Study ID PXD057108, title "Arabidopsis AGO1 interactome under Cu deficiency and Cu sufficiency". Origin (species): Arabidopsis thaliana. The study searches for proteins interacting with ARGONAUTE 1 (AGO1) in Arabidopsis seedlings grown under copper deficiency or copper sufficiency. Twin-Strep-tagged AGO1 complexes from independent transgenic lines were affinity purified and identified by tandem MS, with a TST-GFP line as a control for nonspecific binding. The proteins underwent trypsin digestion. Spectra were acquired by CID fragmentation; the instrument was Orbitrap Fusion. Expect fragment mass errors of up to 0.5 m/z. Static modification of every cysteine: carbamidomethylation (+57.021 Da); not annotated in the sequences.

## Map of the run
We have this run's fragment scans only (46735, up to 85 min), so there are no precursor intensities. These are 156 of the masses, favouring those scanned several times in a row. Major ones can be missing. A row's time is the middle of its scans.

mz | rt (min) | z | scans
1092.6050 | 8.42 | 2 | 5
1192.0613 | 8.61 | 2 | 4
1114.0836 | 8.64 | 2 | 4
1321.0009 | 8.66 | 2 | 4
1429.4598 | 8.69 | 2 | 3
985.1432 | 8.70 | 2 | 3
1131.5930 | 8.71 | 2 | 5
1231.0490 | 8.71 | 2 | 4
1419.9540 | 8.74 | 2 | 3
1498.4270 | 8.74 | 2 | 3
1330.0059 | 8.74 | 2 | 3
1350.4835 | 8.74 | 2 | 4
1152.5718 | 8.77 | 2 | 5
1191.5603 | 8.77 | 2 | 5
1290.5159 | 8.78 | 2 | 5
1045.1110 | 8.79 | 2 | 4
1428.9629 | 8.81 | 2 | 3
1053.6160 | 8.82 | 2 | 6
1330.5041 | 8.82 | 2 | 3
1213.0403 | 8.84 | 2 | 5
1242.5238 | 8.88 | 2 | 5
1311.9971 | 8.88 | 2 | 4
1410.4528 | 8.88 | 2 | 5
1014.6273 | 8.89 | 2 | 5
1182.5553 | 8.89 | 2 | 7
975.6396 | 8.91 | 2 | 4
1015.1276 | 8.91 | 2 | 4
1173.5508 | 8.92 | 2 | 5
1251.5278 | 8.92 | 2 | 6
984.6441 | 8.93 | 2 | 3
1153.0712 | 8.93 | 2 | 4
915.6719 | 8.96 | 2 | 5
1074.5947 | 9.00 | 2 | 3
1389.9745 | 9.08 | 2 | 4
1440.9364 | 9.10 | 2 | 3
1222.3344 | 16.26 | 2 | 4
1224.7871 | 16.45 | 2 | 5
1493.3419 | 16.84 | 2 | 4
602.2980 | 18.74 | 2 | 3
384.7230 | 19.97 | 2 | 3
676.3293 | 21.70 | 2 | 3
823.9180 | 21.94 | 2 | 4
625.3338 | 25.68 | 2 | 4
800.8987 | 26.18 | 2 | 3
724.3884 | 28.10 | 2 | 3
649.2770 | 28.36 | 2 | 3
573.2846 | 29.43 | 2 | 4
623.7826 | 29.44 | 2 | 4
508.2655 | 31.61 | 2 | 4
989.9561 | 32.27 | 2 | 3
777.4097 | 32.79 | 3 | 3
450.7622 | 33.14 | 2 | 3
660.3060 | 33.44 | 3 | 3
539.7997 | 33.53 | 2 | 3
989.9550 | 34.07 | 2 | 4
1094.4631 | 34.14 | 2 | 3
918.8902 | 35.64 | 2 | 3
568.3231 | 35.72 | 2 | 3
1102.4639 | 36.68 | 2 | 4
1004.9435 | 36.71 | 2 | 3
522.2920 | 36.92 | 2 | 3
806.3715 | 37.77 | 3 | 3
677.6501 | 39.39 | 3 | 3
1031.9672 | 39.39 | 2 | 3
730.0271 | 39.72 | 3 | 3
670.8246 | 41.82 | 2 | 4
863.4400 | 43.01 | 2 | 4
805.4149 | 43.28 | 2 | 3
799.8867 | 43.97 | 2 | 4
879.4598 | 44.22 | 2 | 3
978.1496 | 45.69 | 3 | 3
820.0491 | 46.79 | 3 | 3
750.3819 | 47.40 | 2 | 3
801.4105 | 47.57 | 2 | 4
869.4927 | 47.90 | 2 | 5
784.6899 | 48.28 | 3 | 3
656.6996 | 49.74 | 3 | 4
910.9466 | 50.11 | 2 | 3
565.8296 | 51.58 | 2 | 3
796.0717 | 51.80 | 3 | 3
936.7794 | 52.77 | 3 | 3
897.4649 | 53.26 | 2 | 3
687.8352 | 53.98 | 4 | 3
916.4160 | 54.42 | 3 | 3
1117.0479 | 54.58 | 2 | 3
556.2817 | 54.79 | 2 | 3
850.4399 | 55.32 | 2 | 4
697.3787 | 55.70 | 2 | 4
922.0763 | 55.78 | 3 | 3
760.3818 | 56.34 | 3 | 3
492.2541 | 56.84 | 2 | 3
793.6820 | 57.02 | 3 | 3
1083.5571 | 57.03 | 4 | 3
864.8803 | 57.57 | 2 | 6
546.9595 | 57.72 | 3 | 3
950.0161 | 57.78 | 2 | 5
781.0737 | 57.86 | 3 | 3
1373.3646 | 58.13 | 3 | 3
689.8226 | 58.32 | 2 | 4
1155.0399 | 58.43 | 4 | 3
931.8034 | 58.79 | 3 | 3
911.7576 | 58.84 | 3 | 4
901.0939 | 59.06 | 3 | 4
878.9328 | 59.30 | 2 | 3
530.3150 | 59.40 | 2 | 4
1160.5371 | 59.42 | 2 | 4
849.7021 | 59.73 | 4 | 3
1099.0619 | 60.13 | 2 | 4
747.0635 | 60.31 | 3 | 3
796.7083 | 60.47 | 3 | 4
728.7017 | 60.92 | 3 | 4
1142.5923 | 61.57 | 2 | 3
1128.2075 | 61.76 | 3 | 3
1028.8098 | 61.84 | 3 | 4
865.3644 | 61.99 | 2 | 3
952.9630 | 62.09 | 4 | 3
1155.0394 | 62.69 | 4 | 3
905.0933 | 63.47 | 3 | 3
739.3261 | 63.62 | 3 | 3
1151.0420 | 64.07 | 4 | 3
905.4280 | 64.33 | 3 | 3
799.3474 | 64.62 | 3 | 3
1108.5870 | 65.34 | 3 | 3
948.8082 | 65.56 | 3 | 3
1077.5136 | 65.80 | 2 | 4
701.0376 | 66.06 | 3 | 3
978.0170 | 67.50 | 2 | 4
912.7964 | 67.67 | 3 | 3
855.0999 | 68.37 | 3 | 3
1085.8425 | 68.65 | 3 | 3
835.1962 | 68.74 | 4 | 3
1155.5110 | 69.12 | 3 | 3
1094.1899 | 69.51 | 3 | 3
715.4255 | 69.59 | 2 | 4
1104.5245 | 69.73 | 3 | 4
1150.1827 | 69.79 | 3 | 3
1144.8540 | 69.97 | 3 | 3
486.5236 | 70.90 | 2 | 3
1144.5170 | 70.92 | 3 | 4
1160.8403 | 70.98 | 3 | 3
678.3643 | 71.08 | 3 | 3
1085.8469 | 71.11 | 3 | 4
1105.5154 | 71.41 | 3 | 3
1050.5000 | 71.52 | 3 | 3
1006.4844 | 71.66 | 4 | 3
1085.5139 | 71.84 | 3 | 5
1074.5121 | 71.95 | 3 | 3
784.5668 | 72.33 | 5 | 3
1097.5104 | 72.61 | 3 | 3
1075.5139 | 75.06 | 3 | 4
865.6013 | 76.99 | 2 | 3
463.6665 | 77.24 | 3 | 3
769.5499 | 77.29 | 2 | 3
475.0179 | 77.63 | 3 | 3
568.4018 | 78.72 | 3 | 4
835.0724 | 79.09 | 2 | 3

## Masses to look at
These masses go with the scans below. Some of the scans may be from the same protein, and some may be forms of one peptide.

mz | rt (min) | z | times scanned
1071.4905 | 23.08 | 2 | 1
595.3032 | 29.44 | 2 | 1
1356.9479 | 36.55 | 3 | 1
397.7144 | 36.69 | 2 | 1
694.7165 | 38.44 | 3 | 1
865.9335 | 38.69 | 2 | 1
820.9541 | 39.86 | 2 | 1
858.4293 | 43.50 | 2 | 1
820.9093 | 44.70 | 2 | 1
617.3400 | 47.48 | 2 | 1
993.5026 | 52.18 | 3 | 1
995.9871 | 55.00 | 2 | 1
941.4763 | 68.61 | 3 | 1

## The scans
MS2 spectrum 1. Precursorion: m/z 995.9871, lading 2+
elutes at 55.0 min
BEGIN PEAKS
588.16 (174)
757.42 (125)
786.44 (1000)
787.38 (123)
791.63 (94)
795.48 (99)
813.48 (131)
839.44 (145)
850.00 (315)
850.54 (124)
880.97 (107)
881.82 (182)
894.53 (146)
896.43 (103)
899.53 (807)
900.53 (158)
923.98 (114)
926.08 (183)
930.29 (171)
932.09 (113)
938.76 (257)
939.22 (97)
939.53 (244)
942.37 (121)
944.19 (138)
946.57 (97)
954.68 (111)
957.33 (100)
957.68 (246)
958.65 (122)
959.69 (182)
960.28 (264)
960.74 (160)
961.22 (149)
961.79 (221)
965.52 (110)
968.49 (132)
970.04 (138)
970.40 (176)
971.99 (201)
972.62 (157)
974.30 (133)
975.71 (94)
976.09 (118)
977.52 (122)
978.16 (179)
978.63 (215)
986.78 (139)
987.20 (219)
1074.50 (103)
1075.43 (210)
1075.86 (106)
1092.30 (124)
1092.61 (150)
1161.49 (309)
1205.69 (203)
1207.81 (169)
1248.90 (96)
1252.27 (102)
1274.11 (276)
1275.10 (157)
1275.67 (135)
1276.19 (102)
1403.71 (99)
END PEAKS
Putative peptide: QANPSFNAYVLPTPNDSR [strong, 90%]
Protein: Hydroxyproline-rich glycoprotein family protein (At3g26910, Q9LW19)
Peak labels: 786.44 [y7]; 787.38 [y7 iso1]; 813.48 [b8-17]; 839.44 [y15^2]; 899.53 [y8]; 900.53 [y8 iso1]; 932.09 [y17^2]; 987.20 [p-18^2]; 1092.61 [b10]; 1161.49 [y10]; 1205.69 [b11]; 1403.71 [b13]

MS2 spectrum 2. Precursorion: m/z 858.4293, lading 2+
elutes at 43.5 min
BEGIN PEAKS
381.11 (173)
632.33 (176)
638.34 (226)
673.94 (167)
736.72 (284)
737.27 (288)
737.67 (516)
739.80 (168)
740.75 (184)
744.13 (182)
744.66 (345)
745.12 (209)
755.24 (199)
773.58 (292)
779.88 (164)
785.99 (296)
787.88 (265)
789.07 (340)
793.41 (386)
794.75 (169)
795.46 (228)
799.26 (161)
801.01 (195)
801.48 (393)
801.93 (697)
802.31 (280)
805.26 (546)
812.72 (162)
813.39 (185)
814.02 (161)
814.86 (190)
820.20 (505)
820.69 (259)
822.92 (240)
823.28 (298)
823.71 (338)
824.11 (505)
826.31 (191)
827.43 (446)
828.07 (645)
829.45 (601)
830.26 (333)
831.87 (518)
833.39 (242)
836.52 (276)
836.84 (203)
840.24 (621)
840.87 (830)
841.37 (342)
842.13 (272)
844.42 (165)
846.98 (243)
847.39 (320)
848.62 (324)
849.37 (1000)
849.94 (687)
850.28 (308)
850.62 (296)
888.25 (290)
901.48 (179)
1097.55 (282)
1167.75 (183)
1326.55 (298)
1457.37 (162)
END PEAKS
Putative peptide: DKFSAATEEVKESFK [strong, 90%]
Protein: Mitochondrial import inner membrane translocase subunit TIM44-2 (TIM44-2, Q5XF06)
Peak labels: 381.11 [y3]; 638.34 [y5]; 736.72 [y13^2]; 737.27 [y6]; 801.01 [y14^2]; 833.39 [b8-17]; 849.37 [p-18^2]; 1167.75 [y10]

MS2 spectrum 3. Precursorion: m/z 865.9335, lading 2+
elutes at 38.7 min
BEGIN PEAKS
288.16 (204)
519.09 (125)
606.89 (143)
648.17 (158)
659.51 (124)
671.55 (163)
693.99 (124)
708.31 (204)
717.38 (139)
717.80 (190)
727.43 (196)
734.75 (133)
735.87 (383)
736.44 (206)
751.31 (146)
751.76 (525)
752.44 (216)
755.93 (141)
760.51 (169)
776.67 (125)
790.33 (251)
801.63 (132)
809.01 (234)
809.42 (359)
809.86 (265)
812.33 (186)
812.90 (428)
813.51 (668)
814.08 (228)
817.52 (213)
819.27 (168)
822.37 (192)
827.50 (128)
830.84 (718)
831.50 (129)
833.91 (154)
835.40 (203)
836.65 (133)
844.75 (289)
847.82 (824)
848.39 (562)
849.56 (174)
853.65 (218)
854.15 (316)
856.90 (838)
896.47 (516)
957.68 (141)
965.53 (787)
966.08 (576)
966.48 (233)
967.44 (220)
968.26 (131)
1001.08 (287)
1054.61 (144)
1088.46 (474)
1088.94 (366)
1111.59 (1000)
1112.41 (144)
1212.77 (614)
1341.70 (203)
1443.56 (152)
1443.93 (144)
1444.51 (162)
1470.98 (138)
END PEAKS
Putative peptide: IFEETGSASTYKEIR [very strong, 99%]
Protein: Mitochondrial import inner membrane translocase subunit TIM44-2 (TIM44-2, Q5XF06)
Peak labels: 288.16 [y2]; 519.09 [b4]; 606.89 [y11^2]; 671.55 [y12^2]; 708.31 [y5]; 735.87 [y13^2]; 809.42 [y6]; 835.40 [b8]; 856.90 [p-18^2]; 896.47 [y7]; 1054.61 [y9]; 1111.59 [y10]; 1112.41 [y10 iso1]; 1212.77 [y11]; 1341.70 [y12]; 1443.56 [b13]

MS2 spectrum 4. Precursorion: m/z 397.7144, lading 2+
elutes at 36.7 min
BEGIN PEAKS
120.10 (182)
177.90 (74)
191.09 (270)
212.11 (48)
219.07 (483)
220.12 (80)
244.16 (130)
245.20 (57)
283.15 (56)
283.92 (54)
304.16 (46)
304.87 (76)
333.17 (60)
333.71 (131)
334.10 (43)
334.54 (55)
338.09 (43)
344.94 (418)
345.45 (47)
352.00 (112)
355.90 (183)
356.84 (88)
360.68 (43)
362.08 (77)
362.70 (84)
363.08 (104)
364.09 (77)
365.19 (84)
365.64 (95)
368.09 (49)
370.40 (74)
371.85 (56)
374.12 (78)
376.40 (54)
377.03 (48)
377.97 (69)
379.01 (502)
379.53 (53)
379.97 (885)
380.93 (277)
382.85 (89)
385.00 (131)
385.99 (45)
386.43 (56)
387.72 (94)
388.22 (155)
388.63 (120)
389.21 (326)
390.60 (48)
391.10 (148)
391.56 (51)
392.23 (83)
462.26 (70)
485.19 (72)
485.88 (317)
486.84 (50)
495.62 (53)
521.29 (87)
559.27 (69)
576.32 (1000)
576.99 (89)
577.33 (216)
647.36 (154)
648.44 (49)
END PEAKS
Putative peptide: FANAFPK [very strong, 99%]
Protein: Calmodulin calcium-dependent NAD kinase (NADKC, Q0WUY1)
Peak labels: 191.09 [a2]; 219.07 [b2]; 244.16 [y2]; 333.17 [b3]; 388.63 [p-18^2]; 391.10 [y3]; 462.26 [y4]; 559.27 [y5-17]; 576.32 [y5]; 647.36 [y6]

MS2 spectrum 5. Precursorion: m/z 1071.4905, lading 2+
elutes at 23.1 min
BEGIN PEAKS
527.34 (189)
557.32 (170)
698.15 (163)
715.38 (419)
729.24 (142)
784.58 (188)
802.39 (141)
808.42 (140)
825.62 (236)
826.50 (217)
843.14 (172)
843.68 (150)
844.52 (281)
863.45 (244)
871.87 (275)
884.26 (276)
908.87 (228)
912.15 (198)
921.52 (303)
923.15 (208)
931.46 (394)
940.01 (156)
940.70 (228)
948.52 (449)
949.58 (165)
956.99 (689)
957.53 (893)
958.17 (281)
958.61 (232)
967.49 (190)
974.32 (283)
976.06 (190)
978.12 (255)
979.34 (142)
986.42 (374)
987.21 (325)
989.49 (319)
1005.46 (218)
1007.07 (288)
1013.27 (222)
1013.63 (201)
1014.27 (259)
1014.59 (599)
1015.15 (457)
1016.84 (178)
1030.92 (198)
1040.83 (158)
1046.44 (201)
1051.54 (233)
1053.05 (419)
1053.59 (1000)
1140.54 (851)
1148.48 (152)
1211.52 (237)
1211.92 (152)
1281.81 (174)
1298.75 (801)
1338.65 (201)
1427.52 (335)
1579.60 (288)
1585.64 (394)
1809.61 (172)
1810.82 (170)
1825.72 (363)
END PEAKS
Putative peptide: LGKEESAESASSSGTGTTEGEK [strong, 90%]
Protein: Mitochondrial import inner membrane translocase subunit TIM44-2 (TIM44-2, Q5XF06)
Peak labels: 527.34 [y11^2]; 557.32 [b5]; 715.38 [b7]; 844.52 [b8]; 931.46 [b9]; 986.42 [y20^2]; 1015.15 [y21^2]; 1053.59 [y11]; 1140.54 [y12]; 1211.52 [y13]; 1298.75 [y14]; 1427.52 [y15]; 1579.60 [b17]; 1585.64 [y17]

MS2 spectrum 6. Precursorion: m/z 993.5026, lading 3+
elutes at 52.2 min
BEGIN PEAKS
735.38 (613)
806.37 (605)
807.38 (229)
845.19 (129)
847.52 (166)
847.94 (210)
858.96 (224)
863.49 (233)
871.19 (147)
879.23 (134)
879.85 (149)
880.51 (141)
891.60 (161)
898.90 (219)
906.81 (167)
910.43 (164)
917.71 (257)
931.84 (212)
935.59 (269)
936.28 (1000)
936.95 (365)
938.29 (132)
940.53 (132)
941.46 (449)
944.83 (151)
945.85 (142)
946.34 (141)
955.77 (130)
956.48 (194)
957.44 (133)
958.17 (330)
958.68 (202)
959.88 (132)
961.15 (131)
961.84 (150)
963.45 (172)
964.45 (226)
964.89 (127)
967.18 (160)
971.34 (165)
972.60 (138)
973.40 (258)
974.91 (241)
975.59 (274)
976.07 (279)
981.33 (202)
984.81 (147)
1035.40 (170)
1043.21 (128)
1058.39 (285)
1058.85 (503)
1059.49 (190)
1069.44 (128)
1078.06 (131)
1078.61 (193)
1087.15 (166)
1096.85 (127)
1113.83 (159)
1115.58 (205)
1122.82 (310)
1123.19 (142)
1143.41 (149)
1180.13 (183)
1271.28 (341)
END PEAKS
Putative peptide: FATETAELPAQEGERVTIASAAPSNVYR [strong, 90%]
Protein: Pentatricopeptide repeat (PPR) superfamily protein (At1g64430, Q8VYZ8)
Peak labels: 735.38 [y6]; 806.37 [y7]; 807.38 [y7 iso1]; 863.49 [b8]; 910.43 [y17^2]; 964.45 [y9]; 972.60 [b18^2]; 1035.40 [y10]; 1058.85 [y20^2]; 1087.15 [b21^2]; 1122.82 [b22^2]

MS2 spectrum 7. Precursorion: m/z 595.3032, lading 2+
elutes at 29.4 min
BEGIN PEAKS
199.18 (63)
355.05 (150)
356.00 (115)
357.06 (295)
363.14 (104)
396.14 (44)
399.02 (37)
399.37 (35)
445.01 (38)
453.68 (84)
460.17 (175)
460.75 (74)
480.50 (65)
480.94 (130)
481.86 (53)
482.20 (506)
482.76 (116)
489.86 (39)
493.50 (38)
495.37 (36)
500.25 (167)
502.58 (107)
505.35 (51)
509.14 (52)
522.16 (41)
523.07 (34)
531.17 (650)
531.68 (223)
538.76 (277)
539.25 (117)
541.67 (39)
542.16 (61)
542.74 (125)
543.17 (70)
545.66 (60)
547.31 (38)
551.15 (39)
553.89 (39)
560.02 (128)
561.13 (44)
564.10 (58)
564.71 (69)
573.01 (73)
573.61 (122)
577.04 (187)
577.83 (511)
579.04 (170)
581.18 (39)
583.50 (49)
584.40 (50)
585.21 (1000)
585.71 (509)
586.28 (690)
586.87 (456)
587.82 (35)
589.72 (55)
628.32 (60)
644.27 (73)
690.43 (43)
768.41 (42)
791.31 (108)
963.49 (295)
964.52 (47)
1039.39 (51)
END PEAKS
Putative peptide: LLGDYQHSTR [very strong, 99%]
Protein: Polyadenylate-binding protein-interacting protein 11 (CID11, Q9LPI5)
Peak labels: 199.18 [a2]; 363.14 [y3]; 396.14 [y6^2]; 399.37 [b4]; 453.68 [y7^2]; 482.20 [y8^2]; 500.25 [y4]; 538.76 [y9^2]; 628.32 [y5]; 690.43 [b6]; 791.31 [y6]; 963.49 [y8]; 964.52 [y8 iso1]

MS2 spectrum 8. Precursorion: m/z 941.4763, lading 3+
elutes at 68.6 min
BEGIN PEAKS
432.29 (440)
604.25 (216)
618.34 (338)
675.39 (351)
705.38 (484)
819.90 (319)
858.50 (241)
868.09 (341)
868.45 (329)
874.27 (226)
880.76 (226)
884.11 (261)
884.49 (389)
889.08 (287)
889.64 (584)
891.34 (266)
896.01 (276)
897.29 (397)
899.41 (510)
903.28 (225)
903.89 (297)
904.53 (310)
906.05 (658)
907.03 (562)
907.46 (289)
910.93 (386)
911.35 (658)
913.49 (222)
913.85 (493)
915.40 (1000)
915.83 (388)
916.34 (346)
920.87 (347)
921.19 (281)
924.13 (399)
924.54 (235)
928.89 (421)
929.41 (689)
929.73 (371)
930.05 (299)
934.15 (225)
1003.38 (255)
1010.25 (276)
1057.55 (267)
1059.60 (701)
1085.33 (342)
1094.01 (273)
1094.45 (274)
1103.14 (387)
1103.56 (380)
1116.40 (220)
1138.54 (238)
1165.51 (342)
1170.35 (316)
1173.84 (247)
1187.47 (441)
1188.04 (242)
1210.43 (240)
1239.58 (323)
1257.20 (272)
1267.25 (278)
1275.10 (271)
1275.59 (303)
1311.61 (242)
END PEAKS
Putative peptide: SRDSVGSAADVSSSILDDELLSSVSAVR [strong, 90%]
Protein: Pentatricopeptide repeat (PPR) superfamily protein (At1g64430, Q8VYZ8)
Peak labels: 432.29 [y4]; 618.34 [y6]; 705.38 [y7]; 889.64 [y17^2]; 913.49 [y9-18]; 1003.38 [b20^2]; 1059.60 [b21^2]; 1094.01 [b22-18^2]; 1103.14 [b22^2]; 1239.58 [b25^2]; 1275.59 [b26^2]

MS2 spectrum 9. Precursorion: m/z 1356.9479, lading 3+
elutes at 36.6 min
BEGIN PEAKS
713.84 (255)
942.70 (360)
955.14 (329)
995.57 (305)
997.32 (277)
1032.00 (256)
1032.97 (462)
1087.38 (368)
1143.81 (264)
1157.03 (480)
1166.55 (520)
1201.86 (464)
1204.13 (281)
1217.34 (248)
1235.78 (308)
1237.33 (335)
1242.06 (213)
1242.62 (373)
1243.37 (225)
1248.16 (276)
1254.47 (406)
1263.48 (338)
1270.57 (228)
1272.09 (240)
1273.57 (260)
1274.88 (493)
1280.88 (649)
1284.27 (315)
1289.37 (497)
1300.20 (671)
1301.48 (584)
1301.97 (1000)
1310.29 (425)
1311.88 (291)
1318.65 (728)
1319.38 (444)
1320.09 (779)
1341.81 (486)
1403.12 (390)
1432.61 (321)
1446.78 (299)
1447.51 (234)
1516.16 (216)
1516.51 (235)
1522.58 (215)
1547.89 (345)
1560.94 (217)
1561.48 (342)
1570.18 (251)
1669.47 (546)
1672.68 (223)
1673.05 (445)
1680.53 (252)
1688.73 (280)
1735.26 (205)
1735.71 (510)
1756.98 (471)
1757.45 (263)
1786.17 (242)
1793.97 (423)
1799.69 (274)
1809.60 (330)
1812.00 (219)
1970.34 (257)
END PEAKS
Putative peptide: LGKEESAESASSSGTGTTEGEKQQQQSGSTEEQDTFFGK with an M+1 precursor [strong, 90%]
Protein: Mitochondrial import inner membrane translocase subunit TIM44-2 (TIM44-2, Q5XF06)
Peak labels: 1254.47 [b25^2]; 1263.48 [b13]; 1270.57 [y11-18]; 1300.20 [y37^3]; 1318.65 [b26^2]; 1403.12 [y26^2]; 1432.61 [y13]; 1446.78 [y27^2]; 1680.53 [b18]; 1688.73 [y15]; 1735.71 [b34^2]; 1786.17 [b35^2]; 1799.69 [y16-17]; 1809.60 [b19]; 1812.00 [y35-18^2]

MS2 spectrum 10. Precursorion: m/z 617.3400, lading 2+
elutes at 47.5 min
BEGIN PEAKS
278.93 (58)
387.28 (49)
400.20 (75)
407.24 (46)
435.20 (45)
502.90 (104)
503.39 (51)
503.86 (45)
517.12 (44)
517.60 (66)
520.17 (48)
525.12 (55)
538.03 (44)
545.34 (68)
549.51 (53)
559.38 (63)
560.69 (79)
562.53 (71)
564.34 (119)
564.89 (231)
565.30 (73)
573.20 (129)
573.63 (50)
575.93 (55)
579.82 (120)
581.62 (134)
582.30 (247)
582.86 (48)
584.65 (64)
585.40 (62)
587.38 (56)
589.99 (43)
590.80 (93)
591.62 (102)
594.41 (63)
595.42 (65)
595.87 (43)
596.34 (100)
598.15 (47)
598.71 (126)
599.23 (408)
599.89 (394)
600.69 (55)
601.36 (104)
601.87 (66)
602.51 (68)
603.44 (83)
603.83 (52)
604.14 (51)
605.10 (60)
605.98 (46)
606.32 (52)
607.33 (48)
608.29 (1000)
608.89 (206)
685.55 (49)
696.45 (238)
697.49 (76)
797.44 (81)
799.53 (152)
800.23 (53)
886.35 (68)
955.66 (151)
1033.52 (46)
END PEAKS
Putative peptide: M[Oxidation]MGTTPVIIVR [moderate, 70%]; or MM[Oxidation]GTTPVIIVR [very weak, 30%]
The doubt is over which residue is modified.
Protein: Mitochondrial import inner membrane translocase subunit TIM44-2 (TIM44-2, Q5XF06)
Peak labels, taking the likeliest candidate: 278.93 [b2]; 387.28 [y3]; 520.17 [b5-18]; 538.03 [b5]; 582.30 [y5-17]; 599.23 [y5]; 608.29 [p-18^2]; 696.45 [y6]; 697.49 [y6 iso1]; 797.44 [y7]; 955.66 [y9]

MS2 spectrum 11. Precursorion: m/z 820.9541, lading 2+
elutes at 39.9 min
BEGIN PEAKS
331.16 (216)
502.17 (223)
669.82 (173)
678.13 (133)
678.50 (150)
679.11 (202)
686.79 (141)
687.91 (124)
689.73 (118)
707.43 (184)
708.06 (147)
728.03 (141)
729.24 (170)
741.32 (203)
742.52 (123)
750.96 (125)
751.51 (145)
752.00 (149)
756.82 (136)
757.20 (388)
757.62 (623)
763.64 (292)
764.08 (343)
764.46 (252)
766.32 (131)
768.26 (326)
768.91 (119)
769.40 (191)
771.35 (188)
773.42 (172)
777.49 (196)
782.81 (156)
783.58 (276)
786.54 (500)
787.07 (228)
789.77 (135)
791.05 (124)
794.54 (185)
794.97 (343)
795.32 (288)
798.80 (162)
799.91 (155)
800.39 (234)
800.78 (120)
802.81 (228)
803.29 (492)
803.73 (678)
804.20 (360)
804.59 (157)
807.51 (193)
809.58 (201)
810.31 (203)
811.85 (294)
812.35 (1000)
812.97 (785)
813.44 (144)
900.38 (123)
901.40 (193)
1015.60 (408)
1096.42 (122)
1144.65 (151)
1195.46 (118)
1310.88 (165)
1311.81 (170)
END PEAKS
Putative peptide: GLDIVKDELRGNPSK [strong, 90%]
Protein: Mitochondrial import inner membrane translocase subunit TIM44-2 (TIM44-2, Q5XF06)
Peak labels: 331.16 [y3]; 502.17 [y5]; 678.50 [y12^2]; 741.32 [b7]; 771.35 [y7]; 812.35 [p-18^2]; 900.38 [y8]; 1015.60 [y9]

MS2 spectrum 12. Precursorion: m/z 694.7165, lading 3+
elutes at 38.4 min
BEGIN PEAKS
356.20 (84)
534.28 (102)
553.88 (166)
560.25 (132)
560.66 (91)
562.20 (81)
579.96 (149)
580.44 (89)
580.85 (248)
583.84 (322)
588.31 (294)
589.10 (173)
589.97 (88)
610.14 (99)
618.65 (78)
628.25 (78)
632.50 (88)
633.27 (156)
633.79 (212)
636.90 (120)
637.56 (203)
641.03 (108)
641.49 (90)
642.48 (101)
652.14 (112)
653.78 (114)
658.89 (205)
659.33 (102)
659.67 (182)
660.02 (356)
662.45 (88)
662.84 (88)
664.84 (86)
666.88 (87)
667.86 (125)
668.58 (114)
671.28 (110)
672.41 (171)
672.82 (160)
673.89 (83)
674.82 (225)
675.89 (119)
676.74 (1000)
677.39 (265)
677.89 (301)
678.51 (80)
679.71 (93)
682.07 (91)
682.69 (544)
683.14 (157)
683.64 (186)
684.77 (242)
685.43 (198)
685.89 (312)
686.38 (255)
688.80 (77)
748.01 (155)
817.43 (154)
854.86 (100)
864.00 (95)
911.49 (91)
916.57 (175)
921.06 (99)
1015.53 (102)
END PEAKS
Putative peptide: NKITSSVHSIVVQTPSGTAR [strong, 90%]
Protein: Pentatricopeptide repeat (PPR) superfamily protein (At1g64430, Q8VYZ8)
Peak labels: 356.20 [b3]; 534.28 [b10^2]; 583.84 [b11^2]; 588.31 [y6]; 633.27 [b12^2]; 676.74 [y13^2]; 748.01 [b14^2]; 817.43 [y8]; 864.00 [y17^2]; 916.57 [y9]; 1015.53 [y10]

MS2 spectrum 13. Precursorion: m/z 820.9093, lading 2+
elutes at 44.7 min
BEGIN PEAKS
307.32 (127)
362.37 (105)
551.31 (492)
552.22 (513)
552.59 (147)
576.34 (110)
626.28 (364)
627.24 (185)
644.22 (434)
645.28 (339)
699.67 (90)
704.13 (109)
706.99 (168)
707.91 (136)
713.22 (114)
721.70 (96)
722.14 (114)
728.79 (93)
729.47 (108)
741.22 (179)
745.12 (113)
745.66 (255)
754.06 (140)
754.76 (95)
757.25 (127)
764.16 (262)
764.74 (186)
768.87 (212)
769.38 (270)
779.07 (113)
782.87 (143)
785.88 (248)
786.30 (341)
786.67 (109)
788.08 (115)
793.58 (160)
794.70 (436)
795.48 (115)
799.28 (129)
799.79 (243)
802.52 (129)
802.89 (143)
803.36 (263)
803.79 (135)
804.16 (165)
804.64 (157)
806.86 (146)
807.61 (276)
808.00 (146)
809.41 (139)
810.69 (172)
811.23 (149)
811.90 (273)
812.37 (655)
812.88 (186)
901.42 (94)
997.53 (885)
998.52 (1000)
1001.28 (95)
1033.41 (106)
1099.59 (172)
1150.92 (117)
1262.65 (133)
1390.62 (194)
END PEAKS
Putative peptide: HLEYTPPPPFTGER [strong, 90%]
Protein: Mitochondrial import inner membrane translocase subunit TIM44-2 (TIM44-2, Q5XF06)
Peak labels: 626.28 [b5-18]; 627.24 [b5-18 iso1]; 644.22 [b5]; 713.22 [a6]; 741.22 [b6]; 786.30 [y7-17]; 803.36 [y7]; 811.90 [p-18^2]; 997.53 [y9]; 1262.65 [b11-18]; 1390.62 [y12]

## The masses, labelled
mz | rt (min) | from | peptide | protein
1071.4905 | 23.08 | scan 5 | LGKEESAESASSSGTGTTEGEK | TIM44-2
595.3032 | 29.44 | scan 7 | LLGDYQHSTR | CID11
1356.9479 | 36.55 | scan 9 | LGKEESAESASSSGTGTTEGEKQQQQSGSTEEQDTFFGK with an M+1 precursor | TIM44-2
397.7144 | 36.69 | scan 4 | FANAFPK | NADKC
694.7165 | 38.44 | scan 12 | NKITSSVHSIVVQTPSGTAR | Pentatricopeptide repeat (PPR) superfamily protein (Q8VYZ8)
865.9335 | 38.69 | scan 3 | IFEETGSASTYKEIR | TIM44-2
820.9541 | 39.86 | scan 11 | GLDIVKDELRGNPSK | TIM44-2
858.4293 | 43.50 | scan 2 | DKFSAATEEVKESFK | TIM44-2
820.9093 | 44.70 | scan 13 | HLEYTPPPPFTGER | TIM44-2
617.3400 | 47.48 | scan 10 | M[Oxidation]MGTTPVIIVR (site uncertain) | TIM44-2
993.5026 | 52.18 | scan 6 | FATETAELPAQEGERVTIASAAPSNVYR | Pentatricopeptide repeat (PPR) superfamily protein (Q8VYZ8)
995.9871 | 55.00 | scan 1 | QANPSFNAYVLPTPNDSR | Hydroxyproline-rich glycoprotein family protein (Q9LW19)
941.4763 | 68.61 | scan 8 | SRDSVGSAADVSSSILDDELLSSVSAVR | Pentatricopeptide repeat (PPR) superfamily protein (Q8VYZ8)

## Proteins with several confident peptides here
- Scans 2, 3, 5, 9, 10, 11 and 13: 7 peptides of Mitochondrial import inner membrane translocase subunit TIM44-2 (TIM44-2, Q5XF06). These scans cover residues 121-174, 198-212, 215-228, 304-318 and 395-405 of its 469 residues.
- Scans 6, 8 and 12: 3 peptides of Pentatricopeptide repeat (PPR) superfamily protein (At1g64430, Q8VYZ8). These scans cover residues 56-83, 260-279 and 283-310 of its 559 residues.